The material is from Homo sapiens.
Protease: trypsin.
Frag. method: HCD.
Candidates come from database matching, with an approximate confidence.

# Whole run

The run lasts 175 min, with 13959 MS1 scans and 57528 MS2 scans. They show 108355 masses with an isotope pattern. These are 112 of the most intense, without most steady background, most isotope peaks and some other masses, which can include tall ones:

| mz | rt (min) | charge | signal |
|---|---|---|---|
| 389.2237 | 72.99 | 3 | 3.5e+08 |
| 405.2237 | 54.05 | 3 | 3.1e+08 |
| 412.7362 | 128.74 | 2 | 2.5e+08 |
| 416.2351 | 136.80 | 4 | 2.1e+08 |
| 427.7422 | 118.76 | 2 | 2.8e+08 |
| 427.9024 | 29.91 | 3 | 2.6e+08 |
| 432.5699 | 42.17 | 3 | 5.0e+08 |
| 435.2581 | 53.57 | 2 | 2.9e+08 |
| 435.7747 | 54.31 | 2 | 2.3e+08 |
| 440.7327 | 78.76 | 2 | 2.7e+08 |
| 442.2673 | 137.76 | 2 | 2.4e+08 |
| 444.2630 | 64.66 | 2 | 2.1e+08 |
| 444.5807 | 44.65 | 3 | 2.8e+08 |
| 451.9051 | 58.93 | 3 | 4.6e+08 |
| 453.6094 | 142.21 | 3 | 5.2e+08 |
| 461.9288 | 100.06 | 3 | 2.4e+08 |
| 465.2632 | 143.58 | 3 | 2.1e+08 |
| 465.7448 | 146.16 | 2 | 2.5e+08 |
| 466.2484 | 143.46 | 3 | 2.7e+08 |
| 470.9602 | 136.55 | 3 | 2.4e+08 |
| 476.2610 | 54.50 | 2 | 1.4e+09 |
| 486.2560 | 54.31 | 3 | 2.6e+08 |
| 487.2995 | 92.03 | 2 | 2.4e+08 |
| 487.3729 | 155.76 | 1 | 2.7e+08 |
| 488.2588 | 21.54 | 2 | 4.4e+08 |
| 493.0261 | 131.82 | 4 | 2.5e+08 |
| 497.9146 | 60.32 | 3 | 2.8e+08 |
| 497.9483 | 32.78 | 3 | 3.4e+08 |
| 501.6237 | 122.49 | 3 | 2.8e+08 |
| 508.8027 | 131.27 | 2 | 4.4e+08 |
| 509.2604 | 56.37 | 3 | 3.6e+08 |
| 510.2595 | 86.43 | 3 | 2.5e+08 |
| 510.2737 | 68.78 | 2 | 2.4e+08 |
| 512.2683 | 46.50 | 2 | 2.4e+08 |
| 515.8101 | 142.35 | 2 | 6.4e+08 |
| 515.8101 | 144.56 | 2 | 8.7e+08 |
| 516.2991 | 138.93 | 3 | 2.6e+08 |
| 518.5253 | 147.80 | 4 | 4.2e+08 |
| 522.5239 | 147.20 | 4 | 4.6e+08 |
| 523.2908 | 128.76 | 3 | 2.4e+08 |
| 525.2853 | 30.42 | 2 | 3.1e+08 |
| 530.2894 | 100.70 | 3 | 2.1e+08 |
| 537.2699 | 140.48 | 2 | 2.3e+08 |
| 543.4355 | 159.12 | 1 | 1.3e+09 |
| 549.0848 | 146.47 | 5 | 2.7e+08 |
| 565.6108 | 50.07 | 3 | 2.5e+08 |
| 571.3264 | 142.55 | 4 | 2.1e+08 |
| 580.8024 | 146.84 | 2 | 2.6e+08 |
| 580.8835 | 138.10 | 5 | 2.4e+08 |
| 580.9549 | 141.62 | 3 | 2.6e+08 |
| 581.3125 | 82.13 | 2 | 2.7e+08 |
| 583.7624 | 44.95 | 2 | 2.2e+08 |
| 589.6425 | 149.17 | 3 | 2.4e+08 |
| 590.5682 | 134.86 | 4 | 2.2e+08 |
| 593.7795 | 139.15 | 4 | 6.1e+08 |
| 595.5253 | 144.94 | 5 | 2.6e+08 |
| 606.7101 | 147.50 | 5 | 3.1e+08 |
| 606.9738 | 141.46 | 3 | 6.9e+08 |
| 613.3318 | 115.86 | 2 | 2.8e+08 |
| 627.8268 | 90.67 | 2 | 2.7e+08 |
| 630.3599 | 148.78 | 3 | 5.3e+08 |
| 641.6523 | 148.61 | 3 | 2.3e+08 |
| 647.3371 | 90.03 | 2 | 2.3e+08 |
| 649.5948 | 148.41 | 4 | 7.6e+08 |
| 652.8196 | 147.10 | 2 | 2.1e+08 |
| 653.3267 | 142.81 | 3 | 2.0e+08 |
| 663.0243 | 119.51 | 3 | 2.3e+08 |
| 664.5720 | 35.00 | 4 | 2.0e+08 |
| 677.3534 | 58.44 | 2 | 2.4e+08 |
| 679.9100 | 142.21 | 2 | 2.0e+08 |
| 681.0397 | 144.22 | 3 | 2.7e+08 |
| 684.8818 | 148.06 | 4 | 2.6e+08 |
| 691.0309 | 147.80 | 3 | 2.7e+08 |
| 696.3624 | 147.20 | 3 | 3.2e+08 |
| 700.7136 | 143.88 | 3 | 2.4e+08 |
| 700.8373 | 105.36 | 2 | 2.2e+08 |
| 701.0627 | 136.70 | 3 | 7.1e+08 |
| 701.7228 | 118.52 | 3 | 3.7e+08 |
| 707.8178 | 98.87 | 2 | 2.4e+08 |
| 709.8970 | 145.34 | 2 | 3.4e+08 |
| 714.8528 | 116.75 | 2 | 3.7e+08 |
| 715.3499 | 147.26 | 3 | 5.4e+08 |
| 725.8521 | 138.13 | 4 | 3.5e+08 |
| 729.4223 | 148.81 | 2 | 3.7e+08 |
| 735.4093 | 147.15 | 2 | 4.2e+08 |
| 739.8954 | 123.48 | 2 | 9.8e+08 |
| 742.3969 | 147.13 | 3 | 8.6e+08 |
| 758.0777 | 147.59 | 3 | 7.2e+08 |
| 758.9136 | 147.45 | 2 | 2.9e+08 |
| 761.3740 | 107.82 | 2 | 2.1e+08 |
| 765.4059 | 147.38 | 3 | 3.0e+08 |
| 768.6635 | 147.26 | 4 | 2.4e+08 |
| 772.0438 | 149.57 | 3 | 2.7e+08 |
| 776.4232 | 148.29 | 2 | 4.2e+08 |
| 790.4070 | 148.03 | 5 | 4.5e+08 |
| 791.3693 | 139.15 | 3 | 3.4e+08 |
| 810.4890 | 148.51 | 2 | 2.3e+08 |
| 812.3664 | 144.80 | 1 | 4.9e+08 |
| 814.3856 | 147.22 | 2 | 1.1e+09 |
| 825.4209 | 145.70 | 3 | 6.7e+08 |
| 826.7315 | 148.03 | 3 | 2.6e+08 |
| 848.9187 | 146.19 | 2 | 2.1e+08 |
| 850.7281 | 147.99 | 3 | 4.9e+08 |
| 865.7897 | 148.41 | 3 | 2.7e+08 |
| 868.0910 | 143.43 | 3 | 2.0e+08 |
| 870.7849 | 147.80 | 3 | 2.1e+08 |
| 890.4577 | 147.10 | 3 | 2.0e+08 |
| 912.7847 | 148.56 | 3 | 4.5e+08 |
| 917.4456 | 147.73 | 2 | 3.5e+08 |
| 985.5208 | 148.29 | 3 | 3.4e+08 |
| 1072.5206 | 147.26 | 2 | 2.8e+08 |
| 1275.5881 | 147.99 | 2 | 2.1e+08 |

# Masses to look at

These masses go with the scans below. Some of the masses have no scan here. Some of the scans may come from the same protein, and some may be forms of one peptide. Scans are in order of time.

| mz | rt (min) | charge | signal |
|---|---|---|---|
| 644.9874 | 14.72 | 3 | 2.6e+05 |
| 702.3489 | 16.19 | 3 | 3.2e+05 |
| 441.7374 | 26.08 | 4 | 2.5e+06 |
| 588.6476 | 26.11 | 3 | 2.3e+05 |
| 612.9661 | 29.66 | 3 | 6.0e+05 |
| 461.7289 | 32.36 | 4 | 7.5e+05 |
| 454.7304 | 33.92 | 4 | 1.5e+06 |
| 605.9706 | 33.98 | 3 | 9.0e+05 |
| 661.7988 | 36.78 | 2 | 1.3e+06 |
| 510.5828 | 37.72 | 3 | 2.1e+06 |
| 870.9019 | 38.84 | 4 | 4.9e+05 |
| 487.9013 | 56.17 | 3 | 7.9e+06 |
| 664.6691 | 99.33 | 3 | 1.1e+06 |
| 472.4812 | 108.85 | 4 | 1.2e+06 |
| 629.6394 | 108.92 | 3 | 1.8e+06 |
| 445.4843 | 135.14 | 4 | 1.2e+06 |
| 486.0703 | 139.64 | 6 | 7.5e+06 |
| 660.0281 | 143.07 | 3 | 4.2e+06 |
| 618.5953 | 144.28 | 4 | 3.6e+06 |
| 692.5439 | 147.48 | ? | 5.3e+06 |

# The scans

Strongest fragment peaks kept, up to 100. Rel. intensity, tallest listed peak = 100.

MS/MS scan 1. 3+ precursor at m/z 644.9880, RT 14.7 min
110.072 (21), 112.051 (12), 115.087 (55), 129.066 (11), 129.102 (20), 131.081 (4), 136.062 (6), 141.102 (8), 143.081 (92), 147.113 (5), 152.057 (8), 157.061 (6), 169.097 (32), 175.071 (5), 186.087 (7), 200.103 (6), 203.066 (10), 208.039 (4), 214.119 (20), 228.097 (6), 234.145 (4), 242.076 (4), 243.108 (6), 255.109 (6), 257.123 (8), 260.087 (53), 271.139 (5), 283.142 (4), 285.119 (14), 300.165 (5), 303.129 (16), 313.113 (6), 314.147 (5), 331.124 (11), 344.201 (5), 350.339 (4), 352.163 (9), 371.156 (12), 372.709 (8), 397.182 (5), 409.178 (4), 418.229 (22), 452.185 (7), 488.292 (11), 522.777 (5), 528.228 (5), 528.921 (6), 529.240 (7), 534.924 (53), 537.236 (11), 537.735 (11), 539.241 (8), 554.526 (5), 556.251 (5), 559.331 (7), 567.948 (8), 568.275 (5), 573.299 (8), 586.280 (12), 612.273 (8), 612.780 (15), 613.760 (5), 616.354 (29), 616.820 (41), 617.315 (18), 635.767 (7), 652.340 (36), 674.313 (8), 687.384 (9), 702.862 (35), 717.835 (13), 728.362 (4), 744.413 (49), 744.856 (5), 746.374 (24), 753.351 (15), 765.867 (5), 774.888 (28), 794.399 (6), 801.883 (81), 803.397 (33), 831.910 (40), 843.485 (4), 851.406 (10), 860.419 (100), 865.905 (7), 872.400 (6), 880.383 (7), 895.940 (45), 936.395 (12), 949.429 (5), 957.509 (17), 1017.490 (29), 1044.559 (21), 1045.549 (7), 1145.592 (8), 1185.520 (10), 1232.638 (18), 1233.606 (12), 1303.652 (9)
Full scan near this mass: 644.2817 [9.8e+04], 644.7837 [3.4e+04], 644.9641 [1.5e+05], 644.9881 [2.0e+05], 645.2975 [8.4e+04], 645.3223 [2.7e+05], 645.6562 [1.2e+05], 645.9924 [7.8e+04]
Peptide candidates:
1. AAAGGGGSTASTSGGVGAGAGARGK (99%)
Protein: Arf-GAP with GTPase, ANK repeat and PH domain-containing protein 2 (AGAP2, Q99490)
Ions assigned: 115.087 a2+ | 129.066 internal-AG | 129.102 y1-H2O+ | 143.081 b2+ | 147.113 y1+ | 186.087 internal-AGG | 200.103 internal-AAG | 214.119 b3+ | 243.108 internal-AGGG | 257.123 internal-AAGG | 271.139 b4+ | 300.165 y7-NH3++ | 303.129 internal-GGST | 344.201 y8++ | 372.709 y9++ | 488.292 y5+ | 522.777 y13++ | 529.240 b8+ | 559.331 y6+ | 573.299 y14++ | 612.273 b9-H2O+ | 616.354 y7+ | 616.820 y15++ | 652.340 y16++ | 687.384 y8+ | 702.862 y17++ | 744.413 y9+ | 746.374 y18++ | 774.888 y19++ | 794.399 y20-H2O++ | 803.397 y20++ | 831.910 y21++ | 843.485 y10+ | 851.406 y22-H2O++ | 860.419 y22++ | 895.940 y23++ | 957.509 y12+ | 1044.559 y13+ | 1145.592 y14+ | 1232.638 y15+ | 1303.652 y16+

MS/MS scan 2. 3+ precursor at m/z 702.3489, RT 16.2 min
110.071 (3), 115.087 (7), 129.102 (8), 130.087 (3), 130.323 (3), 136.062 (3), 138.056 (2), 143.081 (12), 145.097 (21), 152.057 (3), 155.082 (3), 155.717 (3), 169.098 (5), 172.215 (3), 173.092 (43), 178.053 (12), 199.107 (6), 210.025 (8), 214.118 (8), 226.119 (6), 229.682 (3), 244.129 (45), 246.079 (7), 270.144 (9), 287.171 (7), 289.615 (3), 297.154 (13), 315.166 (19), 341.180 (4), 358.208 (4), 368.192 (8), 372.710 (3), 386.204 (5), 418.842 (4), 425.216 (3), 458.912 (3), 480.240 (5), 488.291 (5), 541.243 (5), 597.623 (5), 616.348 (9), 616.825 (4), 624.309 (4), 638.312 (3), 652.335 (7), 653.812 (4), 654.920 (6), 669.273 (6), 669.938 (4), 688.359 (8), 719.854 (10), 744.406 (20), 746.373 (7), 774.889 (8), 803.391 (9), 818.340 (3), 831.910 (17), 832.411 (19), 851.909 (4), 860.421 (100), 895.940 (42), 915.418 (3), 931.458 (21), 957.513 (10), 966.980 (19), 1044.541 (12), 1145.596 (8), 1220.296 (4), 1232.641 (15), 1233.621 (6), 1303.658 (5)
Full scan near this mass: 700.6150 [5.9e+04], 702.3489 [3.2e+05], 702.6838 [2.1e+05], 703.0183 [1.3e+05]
Compared with scan 1, the neutral mass is about 172.08 Da heavier. Shared peaks include scan 1's y16+, y16++, y18++, y19++, y20++, y21++, y22++ and y23++. Moved by the same mass: that scan's b2+ to 315.166 (b4+ here), b3+ to 386.204 (b5+ here).
Peptide candidates:
1. TAAAAGGGGSTASTSGGVGAGAGARGK (99%)
Protein: Arf-GAP with GTPase, ANK repeat and PH domain-containing protein 2 (AGAP2, Q99490)
Ions assigned: 115.087 internal-AA-CO | 129.102 y1-H2O+ | 130.087 y1-NH3+ | 143.081 internal-AA | 145.097 a2+ | 155.082 b2-H2O+ | 173.092 b2+ | 214.118 internal-AAA | 226.119 b3-H2O+ | 244.129 b3+ | 287.171 a4+ | 297.154 b4-H2O+ | 315.166 b4+ | 358.208 a5+ | 368.192 b5-H2O+ | 372.710 y9++ | 386.204 b5+ | 425.216 b6-H2O+ | 488.291 y5+ | 616.348 y7+ | 616.825 y15++ | 652.335 y16++ | 744.406 y9+ | 746.373 y18++ | 774.889 y19++ | 803.391 y20++ | 831.910 y21++ | 832.411 y21++ M+1 | 851.909 y22-NH3++ | 860.421 y22++ | 895.940 y23++ | 931.458 y24++ | 957.513 y12+ | 966.980 y25++ | 1044.541 y13+ | 1145.596 y14+ | 1232.641 y15+ | 1303.658 y16+

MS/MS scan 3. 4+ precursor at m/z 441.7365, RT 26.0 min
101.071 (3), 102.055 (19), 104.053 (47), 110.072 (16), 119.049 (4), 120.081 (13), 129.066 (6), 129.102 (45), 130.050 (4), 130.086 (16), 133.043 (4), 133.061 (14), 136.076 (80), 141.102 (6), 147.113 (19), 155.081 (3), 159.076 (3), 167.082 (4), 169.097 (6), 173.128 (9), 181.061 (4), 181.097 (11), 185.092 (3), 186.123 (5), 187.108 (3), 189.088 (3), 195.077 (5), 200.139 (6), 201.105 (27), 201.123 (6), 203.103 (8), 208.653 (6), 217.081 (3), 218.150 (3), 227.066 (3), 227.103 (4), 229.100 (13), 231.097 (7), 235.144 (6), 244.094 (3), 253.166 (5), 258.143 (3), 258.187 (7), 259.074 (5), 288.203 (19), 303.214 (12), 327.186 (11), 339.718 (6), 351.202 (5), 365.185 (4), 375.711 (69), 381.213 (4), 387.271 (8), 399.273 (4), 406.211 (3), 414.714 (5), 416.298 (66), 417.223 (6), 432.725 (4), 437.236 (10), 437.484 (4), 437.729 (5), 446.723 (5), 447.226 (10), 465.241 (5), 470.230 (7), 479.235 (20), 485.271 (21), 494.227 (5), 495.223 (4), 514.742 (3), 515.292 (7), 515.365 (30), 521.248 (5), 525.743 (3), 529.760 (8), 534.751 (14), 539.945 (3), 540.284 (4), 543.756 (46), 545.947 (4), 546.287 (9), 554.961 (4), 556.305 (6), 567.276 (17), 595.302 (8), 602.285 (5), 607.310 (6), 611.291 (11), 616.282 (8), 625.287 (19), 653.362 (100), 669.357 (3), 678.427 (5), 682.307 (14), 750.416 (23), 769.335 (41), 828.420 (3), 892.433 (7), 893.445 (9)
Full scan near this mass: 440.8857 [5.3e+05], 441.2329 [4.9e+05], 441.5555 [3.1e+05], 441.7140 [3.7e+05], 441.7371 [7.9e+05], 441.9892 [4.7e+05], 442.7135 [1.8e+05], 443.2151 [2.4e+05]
Peptide candidates:
1. TERKPSEEEYVIRK (99%)
Protein: Rho guanine nucleotide exchange factor 6 (ARHGEF6, Q15052)
Ions assigned: 102.055 imm. E | 129.102 y1-H2O+ | 130.086 y1-NH3+ | 136.076 imm. Y | 147.113 y1+ | 200.139 y3-NH3++ | 203.103 a2+ | 208.653 y3++ | 231.097 b2+ | 258.187 y4++ | 303.214 y2+ | 339.718 y5++ | 399.273 y3-NH3+ | 414.714 b7++ | 416.298 y3+ | 417.223 y10+++ | 437.236 precursor-H2O++++ | 437.484 precursor-NH3++++ | 470.230 b8-H2O++ | 479.235 b8++ | 515.292 b4+ | 515.365 y4+ | 534.751 b9-H2O++ | 539.945 b13+++ | 540.284 b13+++ M+1 | 543.756 b9++ | 554.961 y13+++ | 616.282 b10-H2O++ | 625.287 b10++ | 678.427 y5+ | 828.420 b7+

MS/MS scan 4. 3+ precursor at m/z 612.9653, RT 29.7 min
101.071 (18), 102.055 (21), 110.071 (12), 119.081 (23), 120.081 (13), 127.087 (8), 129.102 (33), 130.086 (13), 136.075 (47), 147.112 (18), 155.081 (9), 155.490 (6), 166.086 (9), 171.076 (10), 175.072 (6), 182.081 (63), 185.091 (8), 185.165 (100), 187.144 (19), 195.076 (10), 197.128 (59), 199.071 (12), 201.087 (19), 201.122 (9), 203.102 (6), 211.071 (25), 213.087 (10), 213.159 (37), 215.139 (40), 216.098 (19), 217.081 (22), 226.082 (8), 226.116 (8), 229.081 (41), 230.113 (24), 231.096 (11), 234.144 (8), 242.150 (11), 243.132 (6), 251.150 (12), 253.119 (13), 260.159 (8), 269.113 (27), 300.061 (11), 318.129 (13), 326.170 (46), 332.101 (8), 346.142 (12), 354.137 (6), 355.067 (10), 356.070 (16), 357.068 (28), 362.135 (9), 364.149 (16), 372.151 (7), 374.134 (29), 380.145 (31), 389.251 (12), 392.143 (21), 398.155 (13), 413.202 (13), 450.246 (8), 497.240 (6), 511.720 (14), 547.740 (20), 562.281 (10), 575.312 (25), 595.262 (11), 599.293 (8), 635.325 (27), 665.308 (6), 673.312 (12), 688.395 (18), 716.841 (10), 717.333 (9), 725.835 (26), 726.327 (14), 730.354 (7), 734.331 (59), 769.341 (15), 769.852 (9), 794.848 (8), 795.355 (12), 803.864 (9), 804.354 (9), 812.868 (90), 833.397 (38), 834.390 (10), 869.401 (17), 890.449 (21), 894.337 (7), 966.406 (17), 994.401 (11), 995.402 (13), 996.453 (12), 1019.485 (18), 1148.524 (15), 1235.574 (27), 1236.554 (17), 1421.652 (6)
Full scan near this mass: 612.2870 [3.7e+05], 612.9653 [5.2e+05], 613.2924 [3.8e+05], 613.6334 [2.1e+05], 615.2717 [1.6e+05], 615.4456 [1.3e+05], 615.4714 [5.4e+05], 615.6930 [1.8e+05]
Peptide candidates:
1. VLSSSQSEESDLGEGGKK (99%)
Protein: DCC-interacting protein 13-alpha (APPL1, Q9UKG1)
Ions assigned: 101.071 imm. Q | 102.055 imm. E | 129.102 y1-H2O+ | 130.086 y1-NH3+ | 147.112 y1+ | 185.165 a2+ | 213.159 b2+ | 389.251 y4+ | 575.312 y6+ | 673.312 y13-H2O++ | 688.395 y7+ | 716.841 y14-H2O++ | 717.333 y14-NH3++ | 725.835 y14++ | 769.341 y15++ | 803.864 y16-H2O++ | 804.354 y16-NH3++ | 812.868 y16++ | 869.401 y17++ | 890.449 y9+ | 1019.485 y10+ | 1148.524 y11+ | 1235.574 y12+

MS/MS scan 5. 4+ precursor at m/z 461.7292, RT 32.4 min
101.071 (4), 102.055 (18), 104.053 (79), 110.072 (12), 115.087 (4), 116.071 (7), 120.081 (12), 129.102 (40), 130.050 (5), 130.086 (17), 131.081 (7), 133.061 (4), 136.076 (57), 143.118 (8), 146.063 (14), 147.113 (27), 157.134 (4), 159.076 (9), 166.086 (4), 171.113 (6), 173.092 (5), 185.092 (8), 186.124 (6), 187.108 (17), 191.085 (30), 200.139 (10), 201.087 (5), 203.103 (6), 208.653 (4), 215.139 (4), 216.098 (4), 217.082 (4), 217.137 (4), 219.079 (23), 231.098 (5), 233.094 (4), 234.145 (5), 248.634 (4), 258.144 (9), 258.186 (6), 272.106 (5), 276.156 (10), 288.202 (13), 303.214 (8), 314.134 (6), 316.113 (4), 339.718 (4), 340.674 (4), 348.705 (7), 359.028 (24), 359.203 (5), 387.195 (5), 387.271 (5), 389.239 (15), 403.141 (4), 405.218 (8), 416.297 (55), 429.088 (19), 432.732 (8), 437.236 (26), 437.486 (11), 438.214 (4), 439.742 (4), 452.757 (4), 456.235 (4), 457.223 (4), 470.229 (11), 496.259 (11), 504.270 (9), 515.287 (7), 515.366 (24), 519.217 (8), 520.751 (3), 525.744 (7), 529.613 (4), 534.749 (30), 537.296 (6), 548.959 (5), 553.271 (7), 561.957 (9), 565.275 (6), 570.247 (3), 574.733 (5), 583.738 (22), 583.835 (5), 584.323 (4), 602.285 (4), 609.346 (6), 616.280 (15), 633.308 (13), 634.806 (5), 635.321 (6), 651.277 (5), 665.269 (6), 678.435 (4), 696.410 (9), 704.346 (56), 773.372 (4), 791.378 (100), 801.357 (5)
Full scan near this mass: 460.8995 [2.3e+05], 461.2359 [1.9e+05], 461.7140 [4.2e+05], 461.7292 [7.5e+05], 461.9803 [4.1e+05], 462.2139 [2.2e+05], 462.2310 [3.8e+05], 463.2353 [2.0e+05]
Compared with scan 3, this peptide measures about 79.97 Da heavier. Recurring here: that scan's y1+, y2+, y3+, y3++, y4+, y4++, y5+ and y5++. Shifted by that mass, divided by the ion's charge: scan 3's b8++ to 519.217, b9++ to 583.738, b10++ to 665.269.
Peptide candidates:
1. TERKPS(ph)EEEYVIRK (95%)
Protein: Rho guanine nucleotide exchange factor 6 (ARHGEF6, Q15052)
Ions assigned: 102.055 imm. E | 129.102 y1-H2O+ | 130.086 y1-NH3+ | 136.076 imm. Y | 147.113 y1+ | 200.139 y3-NH3++ | 203.103 a2+ | 208.653 y3++ | 231.098 b2+ | 258.186 y4++ | 303.214 y2+ | 339.718 y5++ | 359.203 a3+ | 387.195 b3+ | 416.297 y3+ | 437.236 precursor-H3PO4++++ | 437.486 precursor-H3PO4++++ M+1 | 457.223 precursor-H2O++++ | 470.229 b8-H3PO4++ | 515.287 b4+ | 515.366 y4+ | 519.217 b8++ | 534.749 b9-H3PO4++ | 574.733 b9-H2O++ | 583.738 b9++ | 616.280 b10-H3PO4++ | 665.269 b10++ | 678.435 y5+

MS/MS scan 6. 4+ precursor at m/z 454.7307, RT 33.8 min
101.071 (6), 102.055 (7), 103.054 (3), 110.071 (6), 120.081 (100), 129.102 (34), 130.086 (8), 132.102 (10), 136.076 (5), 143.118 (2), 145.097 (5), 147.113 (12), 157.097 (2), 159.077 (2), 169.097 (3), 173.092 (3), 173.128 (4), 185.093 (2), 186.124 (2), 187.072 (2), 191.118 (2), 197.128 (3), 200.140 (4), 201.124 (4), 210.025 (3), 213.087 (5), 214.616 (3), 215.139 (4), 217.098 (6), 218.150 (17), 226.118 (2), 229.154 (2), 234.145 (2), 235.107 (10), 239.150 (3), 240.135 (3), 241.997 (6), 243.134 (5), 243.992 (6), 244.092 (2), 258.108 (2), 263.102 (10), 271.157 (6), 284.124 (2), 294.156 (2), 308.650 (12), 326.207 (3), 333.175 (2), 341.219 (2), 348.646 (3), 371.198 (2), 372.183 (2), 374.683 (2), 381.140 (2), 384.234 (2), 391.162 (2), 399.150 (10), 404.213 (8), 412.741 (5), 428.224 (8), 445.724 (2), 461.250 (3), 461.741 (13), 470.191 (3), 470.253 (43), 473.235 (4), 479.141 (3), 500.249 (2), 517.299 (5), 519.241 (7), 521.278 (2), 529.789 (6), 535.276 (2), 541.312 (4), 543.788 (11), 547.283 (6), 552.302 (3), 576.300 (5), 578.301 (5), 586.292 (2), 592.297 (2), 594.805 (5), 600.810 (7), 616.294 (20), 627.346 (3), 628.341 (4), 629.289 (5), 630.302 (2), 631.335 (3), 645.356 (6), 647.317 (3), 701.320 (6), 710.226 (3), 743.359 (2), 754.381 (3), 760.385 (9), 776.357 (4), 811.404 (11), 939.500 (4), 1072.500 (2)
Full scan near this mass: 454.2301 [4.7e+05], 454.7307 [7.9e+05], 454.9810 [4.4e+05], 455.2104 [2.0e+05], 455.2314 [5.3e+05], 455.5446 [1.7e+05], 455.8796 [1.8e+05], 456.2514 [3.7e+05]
Peptide candidates:
1. KGTVRPANDFNPDADAK (99%)
Protein: Annexin A6 (ANXA6, P08133)
Ions assigned: 120.081 imm. F | 129.102 y1-H2O+ | 130.086 y1-NH3+ | 147.113 y1+ | 159.077 internal-GT | 169.097 b2-NH3+ | 185.093 internal-PD-CO | 186.124 b2+ | 187.072 internal-DA | 200.140 y2-H2O+ | 201.124 y2-NH3+ | 213.087 internal-PD | 218.150 y2+ | 235.107 internal-DF-CO | 258.108 internal-ADA | 263.102 internal-DF | 284.124 internal-PDA | 308.650 y6++ | 333.175 y3+ | 399.150 internal-PDAD | 404.213 y4+ | 412.741 b8++ | 461.250 b9-H2O++ | 461.741 b9-NH3++ | 470.191 internal-PDADA | 470.253 b9++ | 519.241 y5+ | 535.276 b10-NH3++ | 543.788 b10++ | 592.297 b11-NH3++ | 600.810 b11++ | 616.294 y6+ | 939.500 b9+

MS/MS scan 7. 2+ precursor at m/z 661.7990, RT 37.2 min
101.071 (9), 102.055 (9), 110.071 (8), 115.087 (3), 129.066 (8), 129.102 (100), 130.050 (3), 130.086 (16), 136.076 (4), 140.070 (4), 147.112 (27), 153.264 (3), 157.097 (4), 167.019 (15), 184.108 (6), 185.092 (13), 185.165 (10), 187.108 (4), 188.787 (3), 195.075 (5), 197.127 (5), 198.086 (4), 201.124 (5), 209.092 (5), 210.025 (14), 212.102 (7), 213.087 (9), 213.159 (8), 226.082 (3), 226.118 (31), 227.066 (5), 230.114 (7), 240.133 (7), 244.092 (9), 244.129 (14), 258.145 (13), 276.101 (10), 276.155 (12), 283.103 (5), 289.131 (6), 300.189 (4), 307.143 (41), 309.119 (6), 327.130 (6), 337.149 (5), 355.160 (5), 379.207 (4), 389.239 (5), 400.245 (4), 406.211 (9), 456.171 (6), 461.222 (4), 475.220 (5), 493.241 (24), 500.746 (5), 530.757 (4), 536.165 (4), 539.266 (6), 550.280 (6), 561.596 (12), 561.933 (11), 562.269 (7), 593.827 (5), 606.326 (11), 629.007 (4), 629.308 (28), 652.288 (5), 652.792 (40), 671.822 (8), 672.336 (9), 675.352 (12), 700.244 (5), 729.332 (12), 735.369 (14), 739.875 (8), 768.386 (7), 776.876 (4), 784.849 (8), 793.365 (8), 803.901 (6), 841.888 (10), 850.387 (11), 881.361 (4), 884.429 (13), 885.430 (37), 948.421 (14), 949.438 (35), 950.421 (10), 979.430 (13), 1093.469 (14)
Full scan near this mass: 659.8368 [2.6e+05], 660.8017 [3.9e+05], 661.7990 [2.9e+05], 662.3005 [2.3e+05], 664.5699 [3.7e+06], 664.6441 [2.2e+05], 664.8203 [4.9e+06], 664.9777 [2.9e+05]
Peptide candidates:
1. QTNEDELSVC(cam)K (99%)
Protein: Rho guanine nucleotide exchange factor 6 (ARHGEF6, Q15052)
Ions assigned: 101.071 a1+ | 102.055 imm. E | 129.102 y1-H2O+ | 130.086 y1-NH3+ | 147.112 y1+ | 212.102 b2-H2O+ | 213.087 b2-NH3+ | 230.114 b2+ | 289.131 y2-H2O+ | 300.189 internal-LSV | 307.143 y2+ | 327.130 b3-NH3+ | 406.211 y3+ | 456.171 b4-NH3+ | 493.241 y4+ | 606.326 y5+ | 652.792 precursor-H2O++ | 700.244 b6-NH3+ | 735.369 y6+ | 850.387 y7+ | 979.430 y8+ | 1093.469 y9+

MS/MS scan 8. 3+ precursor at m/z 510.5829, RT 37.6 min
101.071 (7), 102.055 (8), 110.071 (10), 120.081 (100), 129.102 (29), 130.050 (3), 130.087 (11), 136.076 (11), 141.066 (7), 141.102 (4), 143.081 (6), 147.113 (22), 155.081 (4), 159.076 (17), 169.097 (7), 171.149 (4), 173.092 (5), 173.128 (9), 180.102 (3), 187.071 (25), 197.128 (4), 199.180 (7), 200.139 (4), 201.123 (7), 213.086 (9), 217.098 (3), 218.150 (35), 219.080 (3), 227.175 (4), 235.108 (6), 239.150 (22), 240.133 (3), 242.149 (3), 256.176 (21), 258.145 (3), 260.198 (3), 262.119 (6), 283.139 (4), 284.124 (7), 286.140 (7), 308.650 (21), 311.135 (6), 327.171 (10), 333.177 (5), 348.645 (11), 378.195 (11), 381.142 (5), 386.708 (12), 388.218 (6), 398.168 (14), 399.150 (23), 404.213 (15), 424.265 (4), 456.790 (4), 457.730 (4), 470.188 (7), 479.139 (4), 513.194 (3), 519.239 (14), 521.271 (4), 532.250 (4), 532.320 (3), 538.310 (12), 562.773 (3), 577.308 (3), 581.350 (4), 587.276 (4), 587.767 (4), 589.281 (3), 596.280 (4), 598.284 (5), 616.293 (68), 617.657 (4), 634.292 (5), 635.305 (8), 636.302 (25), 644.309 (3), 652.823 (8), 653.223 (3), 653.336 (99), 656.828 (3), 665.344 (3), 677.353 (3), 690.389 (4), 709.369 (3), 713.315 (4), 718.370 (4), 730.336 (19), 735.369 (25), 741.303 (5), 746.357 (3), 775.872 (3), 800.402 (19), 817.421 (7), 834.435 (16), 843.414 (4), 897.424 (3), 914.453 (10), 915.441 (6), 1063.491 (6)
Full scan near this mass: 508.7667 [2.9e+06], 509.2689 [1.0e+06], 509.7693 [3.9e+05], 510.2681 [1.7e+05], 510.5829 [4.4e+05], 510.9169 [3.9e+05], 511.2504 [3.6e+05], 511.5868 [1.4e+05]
Relative to scan 6, this peptide measures about 286.17 Da lighter. Recurring here: that scan's y1+, y2+, y3+, y4+, y5+, y6+ and y6++. Shifted by that mass, divided by the ion's charge: that scan's b9+ to 653.336 (b6+ here), b9++ to 327.171 (b6++ here), b11++ to 457.730 (b8++ here).
Peptide candidates:
1. VRPANDFNPDADAK (99%)
Protein: Annexin A6 (ANXA6, P08133)
Ions assigned: 120.081 b2-NH3++ | 129.102 y1-H2O+ | 130.087 y1-NH3+ | 141.102 internal-PA-CO | 147.113 y1+ | 159.076 internal-DA-CO | 169.097 internal-PA | 187.071 internal-DA | 200.139 y2-H2O+ | 201.123 y2-NH3+ | 213.086 internal-PD | 218.150 y2+ | 239.150 b2-NH3+ | 256.176 b2+ | 262.119 internal-FN | 283.139 internal-PAN | 284.124 internal-PDA | 308.650 y6++ | 327.171 b6++ | 333.177 y3+ | 398.168 internal-PAND | 399.150 internal-PDAD | 404.213 y4+ | 424.265 b4+ | 457.730 b8++ | 470.188 internal-PDADA | 519.239 y5+ | 538.310 b5+ | 598.284 y6-H2O+ | 616.293 y6+ | 653.336 b6+ | 713.315 y7-NH3+ | 730.336 y7+ | 800.402 b7+ | 897.424 b8-NH3+ | 914.453 b8+

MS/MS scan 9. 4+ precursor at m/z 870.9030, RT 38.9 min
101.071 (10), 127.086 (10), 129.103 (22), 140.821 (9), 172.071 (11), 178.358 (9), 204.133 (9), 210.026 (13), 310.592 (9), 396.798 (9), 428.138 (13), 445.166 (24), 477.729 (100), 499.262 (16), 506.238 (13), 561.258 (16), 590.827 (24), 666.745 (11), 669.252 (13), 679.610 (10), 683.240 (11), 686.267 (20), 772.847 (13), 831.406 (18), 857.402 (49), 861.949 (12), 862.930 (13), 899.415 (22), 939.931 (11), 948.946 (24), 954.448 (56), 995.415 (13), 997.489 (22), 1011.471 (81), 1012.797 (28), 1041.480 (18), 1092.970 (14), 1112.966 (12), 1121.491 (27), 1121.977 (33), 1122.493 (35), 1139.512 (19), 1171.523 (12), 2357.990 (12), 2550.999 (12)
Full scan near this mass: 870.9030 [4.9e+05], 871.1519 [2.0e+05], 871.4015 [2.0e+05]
Peptide candidates: no peptide assigned

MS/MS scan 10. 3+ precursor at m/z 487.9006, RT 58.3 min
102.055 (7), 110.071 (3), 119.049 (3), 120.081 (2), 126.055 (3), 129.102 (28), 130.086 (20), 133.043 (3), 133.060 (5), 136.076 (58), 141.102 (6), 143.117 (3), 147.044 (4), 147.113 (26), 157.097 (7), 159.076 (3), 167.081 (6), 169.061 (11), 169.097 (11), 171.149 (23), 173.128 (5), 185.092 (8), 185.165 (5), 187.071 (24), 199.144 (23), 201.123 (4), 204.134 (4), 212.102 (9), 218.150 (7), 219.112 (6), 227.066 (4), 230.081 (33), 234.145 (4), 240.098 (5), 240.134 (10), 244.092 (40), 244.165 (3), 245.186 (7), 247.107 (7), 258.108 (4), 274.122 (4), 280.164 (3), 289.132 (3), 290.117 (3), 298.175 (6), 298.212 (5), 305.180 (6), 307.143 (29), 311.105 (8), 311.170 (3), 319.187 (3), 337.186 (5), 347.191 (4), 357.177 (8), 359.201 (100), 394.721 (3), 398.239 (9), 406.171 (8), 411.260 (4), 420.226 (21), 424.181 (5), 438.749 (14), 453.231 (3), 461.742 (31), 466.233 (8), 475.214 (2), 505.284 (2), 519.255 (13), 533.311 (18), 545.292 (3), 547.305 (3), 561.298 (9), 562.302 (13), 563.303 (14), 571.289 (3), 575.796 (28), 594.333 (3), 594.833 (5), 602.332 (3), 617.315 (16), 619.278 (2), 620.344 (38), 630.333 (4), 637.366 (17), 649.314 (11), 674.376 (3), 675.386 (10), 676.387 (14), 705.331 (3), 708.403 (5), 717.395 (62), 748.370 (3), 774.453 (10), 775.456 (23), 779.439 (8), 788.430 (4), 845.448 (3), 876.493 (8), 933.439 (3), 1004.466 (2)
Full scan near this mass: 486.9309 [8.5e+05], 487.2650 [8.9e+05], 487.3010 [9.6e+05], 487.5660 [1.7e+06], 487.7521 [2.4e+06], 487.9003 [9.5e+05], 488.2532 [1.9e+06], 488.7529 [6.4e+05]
Peptide candidates: none found
A peptide near this m/z would explain some peaks: EGAPSLLC(cam)K [z=2] - 147.113 y1+ | 187.071 b2+ | 258.108 b3+ | 307.143 y2+ | 420.226 y3+ | 533.311 y4+ | 620.344 y5+ | 717.395 y6+ | 788.430 y7+

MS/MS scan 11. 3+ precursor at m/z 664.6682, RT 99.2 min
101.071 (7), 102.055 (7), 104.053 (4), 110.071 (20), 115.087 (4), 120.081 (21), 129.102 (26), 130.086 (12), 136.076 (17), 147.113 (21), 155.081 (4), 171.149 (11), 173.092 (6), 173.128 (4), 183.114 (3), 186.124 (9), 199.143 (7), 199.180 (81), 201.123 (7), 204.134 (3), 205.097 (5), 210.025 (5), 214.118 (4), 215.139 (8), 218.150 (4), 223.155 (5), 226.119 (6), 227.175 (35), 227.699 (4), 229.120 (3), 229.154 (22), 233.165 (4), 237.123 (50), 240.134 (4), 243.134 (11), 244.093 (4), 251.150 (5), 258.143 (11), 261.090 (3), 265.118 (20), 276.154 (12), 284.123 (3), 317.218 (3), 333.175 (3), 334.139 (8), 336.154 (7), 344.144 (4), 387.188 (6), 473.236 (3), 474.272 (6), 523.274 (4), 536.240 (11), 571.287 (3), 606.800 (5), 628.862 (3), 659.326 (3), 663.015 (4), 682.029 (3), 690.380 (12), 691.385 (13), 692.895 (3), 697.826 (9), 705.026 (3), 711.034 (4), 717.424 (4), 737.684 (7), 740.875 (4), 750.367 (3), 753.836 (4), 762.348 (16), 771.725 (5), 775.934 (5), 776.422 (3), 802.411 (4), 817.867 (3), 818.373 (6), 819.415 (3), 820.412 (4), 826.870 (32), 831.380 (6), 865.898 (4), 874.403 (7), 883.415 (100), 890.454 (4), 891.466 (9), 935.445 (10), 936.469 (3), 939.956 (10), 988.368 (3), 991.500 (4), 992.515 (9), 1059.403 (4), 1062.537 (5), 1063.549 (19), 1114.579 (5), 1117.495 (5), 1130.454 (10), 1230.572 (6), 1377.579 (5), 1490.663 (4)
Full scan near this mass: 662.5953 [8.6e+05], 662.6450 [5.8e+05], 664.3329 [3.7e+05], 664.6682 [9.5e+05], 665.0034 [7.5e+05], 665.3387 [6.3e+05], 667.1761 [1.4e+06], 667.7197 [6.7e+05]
Peptide candidates:
1. LIIEETRSN(deam)GQTIMEEK (95%)
Protein: Rho guanine nucleotide exchange factor 6 (ARHGEF6, Q15052)
Ions assigned: 101.071 imm. Q | 102.055 imm. E | 104.053 imm. M | 129.102 y1-H2O+ | 130.086 y1-NH3+ | 147.113 y1+ | 199.180 a2+ | 215.139 internal-TI | 227.175 b2+ | 243.134 internal-IE | 258.143 y2-H2O+ | 261.090 internal-ME | 276.154 y2+ | 387.188 y3-H2O+ | 536.240 y4+ | 697.826 y12++ | 750.367 y6+ | 753.836 y13-NH3++ | 762.348 y13++ | 817.867 y14-H2O++ | 826.870 y14++ | 874.403 y15-H2O++ | 883.415 y15++ | 935.445 y8+ | 939.956 y16++ | 1114.579 b10+

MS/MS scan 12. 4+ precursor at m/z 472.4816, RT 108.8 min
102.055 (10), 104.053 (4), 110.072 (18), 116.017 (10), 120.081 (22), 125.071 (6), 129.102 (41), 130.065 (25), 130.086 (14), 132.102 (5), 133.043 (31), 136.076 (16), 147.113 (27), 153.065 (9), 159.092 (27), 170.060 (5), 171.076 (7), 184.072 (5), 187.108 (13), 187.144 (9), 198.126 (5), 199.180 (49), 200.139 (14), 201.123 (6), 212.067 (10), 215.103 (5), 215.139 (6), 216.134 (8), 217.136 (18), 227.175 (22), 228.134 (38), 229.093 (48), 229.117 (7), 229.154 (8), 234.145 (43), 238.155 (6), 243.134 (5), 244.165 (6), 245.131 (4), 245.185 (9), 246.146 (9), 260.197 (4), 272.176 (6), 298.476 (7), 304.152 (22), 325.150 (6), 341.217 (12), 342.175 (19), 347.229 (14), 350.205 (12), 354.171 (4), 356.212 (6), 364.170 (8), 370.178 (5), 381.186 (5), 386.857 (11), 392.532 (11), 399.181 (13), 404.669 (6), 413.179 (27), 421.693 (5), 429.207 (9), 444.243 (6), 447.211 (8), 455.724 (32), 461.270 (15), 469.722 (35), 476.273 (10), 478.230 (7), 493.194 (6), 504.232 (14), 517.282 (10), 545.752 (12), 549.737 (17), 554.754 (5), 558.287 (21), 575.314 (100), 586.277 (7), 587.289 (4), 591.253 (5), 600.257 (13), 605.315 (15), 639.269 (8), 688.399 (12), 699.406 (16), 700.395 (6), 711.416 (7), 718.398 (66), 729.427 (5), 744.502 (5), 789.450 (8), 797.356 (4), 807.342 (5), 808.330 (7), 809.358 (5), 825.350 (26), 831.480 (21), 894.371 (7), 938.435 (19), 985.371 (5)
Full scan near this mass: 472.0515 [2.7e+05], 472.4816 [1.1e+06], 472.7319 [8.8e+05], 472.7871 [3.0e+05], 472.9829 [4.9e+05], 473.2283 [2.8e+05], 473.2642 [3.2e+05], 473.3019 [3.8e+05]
Peptide candidates:
1. KDHEEWIC(cam)TINNISK (99%)
Protein: DCC-interacting protein 13-alpha (APPL1, Q9UKG1)
Ions assigned: 102.055 imm. E | 110.072 imm. H | 129.102 y1-H2O+ | 130.086 y1-NH3+ | 133.043 imm. C(cam) | 147.113 y1+ | 159.092 imm. W | 216.134 a2+ | 234.145 y2+ | 342.175 internal-INN | 347.229 y3+ | 381.186 b3+ | 404.669 b6-NH3++ | 413.179 b6++ | 429.207 internal-NNIS | 444.243 y4-NH3+ | 461.270 y4+ | 469.722 b7++ | 549.737 b8++ | 558.287 y5-NH3+ | 575.314 y5+ | 591.253 b9-H2O++ | 600.257 b9++ | 639.269 b5+ | 688.399 y6+ | 789.450 y7+ | 797.356 a6+ | 807.342 b6-H2O+ | 808.330 b6-NH3+ | 825.350 b6+ | 938.435 b7+

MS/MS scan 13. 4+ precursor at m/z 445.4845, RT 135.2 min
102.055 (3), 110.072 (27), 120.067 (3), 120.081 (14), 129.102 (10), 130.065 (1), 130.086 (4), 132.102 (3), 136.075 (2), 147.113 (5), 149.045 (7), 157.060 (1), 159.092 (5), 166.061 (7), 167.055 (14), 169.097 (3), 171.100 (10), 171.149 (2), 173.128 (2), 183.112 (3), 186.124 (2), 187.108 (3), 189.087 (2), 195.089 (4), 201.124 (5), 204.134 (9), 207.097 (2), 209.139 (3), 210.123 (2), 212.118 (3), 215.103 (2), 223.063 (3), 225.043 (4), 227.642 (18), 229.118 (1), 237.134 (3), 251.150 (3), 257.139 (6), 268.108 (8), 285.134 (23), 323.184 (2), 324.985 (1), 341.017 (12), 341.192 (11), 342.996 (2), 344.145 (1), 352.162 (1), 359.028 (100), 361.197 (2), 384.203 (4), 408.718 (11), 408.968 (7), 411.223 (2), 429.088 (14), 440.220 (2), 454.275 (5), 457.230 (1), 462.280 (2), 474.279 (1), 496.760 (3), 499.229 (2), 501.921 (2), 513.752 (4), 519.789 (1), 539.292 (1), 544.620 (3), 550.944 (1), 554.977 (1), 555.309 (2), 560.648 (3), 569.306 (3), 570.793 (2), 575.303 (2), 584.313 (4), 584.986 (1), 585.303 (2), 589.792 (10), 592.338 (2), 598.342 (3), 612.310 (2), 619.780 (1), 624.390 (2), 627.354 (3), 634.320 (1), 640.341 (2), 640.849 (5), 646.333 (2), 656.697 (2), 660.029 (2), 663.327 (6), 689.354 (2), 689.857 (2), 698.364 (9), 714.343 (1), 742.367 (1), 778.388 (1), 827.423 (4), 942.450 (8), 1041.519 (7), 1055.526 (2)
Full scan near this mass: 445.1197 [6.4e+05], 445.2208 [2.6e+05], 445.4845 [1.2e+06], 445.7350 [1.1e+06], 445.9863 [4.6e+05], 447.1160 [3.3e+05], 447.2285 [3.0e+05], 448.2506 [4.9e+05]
Peptide candidates:
1. FHVDLERELADLHGK (99%)
Protein: 5-aminolevulinate synthase, non-specific, mitochondrial (ALAS1, P13196)
Ions assigned: 102.055 imm. E | 110.072 imm. H | 120.081 imm. F | 129.102 y1-H2O+ | 130.086 y1-NH3+ | 147.113 y1+ | 171.100 y3++ | 186.124 y2-H2O+ | 187.108 y2-NH3+ | 204.134 y2+ | 227.642 y4++ | 257.139 a2+ | 285.134 b2+ | 323.184 y3-H2O+ | 341.192 y3+ | 352.162 internal-HVD | 384.203 b3+ | 408.718 y14++++ | 408.968 y14++++ M+1 | 454.275 y4+ | 457.230 internal-VDLE | 499.229 b4+ | 513.752 b8++ | 519.789 y9++ | 544.620 y14+++ | 569.306 y5+ | 575.303 y10-H2O++ | 584.313 y10++ | 612.310 b5+ | 640.341 y6+ | 640.849 y11++ | 663.327 b11++ | 689.354 y12-H2O++ | 689.857 y12-NH3++ | 698.364 y12++

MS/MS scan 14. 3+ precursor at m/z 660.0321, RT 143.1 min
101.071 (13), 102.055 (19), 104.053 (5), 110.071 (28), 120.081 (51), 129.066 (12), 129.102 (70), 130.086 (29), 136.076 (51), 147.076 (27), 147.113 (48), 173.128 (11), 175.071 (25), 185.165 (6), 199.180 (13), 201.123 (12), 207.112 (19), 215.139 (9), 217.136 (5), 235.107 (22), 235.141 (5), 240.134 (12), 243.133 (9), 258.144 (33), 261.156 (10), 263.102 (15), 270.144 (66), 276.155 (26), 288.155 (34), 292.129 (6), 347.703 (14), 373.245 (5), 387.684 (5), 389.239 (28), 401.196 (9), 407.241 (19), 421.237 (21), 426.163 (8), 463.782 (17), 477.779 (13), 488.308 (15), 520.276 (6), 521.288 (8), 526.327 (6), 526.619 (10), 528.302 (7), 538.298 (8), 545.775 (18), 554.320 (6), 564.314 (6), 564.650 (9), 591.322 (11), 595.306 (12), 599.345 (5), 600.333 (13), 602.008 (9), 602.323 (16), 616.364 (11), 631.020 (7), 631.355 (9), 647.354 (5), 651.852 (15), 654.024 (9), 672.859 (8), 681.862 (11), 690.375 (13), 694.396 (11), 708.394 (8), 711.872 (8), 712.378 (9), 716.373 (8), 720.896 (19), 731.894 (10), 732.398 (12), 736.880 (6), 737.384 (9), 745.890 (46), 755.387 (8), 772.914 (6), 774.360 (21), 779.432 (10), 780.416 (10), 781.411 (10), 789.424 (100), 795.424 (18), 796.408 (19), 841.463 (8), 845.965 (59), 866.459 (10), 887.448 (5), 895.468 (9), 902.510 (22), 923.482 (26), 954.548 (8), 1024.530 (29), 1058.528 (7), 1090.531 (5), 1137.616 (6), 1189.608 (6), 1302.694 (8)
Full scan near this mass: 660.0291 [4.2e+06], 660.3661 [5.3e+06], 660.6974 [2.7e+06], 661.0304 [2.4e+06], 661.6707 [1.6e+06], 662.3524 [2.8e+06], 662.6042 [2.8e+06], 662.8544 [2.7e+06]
Peptide candidates:
1. SSLIHRFLTGSYQVLEK (99%)
Protein: Arf-GAP with GTPase, ANK repeat and PH domain-containing protein 2 (AGAP2, Q99490)
Ions assigned: 101.071 imm. Q | 102.055 imm. E | 110.071 imm. H | 120.081 imm. F | 129.102 y1-H2O+ | 130.086 y1-NH3+ | 136.076 imm. Y | 147.076 a2+ | 147.113 y1+ | 173.128 internal-SL-CO | 175.071 b2+ | 201.123 internal-SL | 215.139 internal-LT | 243.133 internal-LE | 258.144 y2-H2O+ | 270.144 b3-H2O+ | 276.155 y2+ | 288.155 b3+ | 292.129 internal-YQ | 347.703 b6++ | 389.239 y3+ | 421.237 b7++ | 477.779 b8++ | 488.308 y4+ | 528.302 b9++ | 538.298 b5+ | 554.320 internal-IHRF | 564.314 y14+++ | 564.650 y14+++ M+1 | 591.322 b11-H2O++ | 599.345 y5-NH3+ | 600.333 b11++ | 602.008 y15+++ | 616.364 y5+ | 631.020 y16+++ | 631.355 y16+++ M+1 | 654.024 precursor-H2O+++ | 672.859 b12-H2O++ | 681.862 b12++ | 694.396 b6+ | 712.378 y12-NH3++ | 720.896 y12++ | 736.880 b13-H2O++ | 737.384 b13-NH3++ | 745.890 b13++ | 779.432 y6+ | 780.416 y13-H2O++ | 789.424 y13++ | 795.424 b14++ | 841.463 b7+ | 845.965 y14++ | 866.459 y7+ | 902.510 y15++ | 923.482 y8+ | 954.548 b8+ | 1024.530 y9+ | 1137.616 y10+

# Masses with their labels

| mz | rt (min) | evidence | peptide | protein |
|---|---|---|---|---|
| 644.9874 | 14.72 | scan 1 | AAAGGGGSTASTSGGVGAGAGARGK | AGAP2 |
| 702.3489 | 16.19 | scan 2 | TAAAAGGGGSTASTSGGVGAGAGARGK | AGAP2 |
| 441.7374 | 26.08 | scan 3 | TERKPSEEEYVIRK | ARHGEF6 |
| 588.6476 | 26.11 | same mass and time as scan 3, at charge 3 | TERKPSEEEYVIRK | ARHGEF6 |
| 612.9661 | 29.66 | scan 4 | VLSSSQSEESDLGEGGKK | APPL1 |
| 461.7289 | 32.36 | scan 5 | TERKPS(ph)EEEYVIRK | ARHGEF6 |
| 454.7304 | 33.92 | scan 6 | KGTVRPANDFNPDADAK | ANXA6 |
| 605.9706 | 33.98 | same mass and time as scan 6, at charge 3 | KGTVRPANDFNPDADAK | ANXA6 |
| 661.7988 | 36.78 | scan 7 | QTNEDELSVC(cam)K | ARHGEF6 |
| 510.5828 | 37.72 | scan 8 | VRPANDFNPDADAK | ANXA6 |
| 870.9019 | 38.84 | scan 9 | unassigned | - |
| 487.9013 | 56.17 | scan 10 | unassigned | - |
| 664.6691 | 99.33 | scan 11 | LIIEETRSN(deam)GQTIMEEK | ARHGEF6 |
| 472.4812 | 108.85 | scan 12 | KDHEEWIC(cam)TINNISK | APPL1 |
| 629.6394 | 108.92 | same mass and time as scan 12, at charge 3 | KDHEEWIC(cam)TINNISK | APPL1 |
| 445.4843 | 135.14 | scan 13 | FHVDLERELADLHGK | ALAS1 |
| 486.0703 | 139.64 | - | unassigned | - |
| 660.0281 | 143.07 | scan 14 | SSLIHRFLTGSYQVLEK | AGAP2 |
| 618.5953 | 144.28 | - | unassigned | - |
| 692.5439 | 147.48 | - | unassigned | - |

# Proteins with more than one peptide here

- Scans 1, 2 and 14: 3 peptides of Arf-GAP with GTPase, ANK repeat and PH domain-containing protein 2 (AGAP2, Q99490). These scans cover residues 239-265 and 420-436 of its 1192 residues.
- Scans 3, 5, 7 and 11: 3 peptides of Rho guanine nucleotide exchange factor 6 (ARHGEF6, Q15052). These scans cover residues 173-183, 635-648 and 696-712 of its 776 residues.
- Scans 4 and 12: 2 peptides of DCC-interacting protein 13-alpha (APPL1, Q9UKG1). These scans cover residues 361-375 and 687-704 of its 709 residues.
- Scans 6 and 8: 2 peptides of Annexin A6 (ANXA6, P08133). These scans cover residues 354-370 of its 673 residues.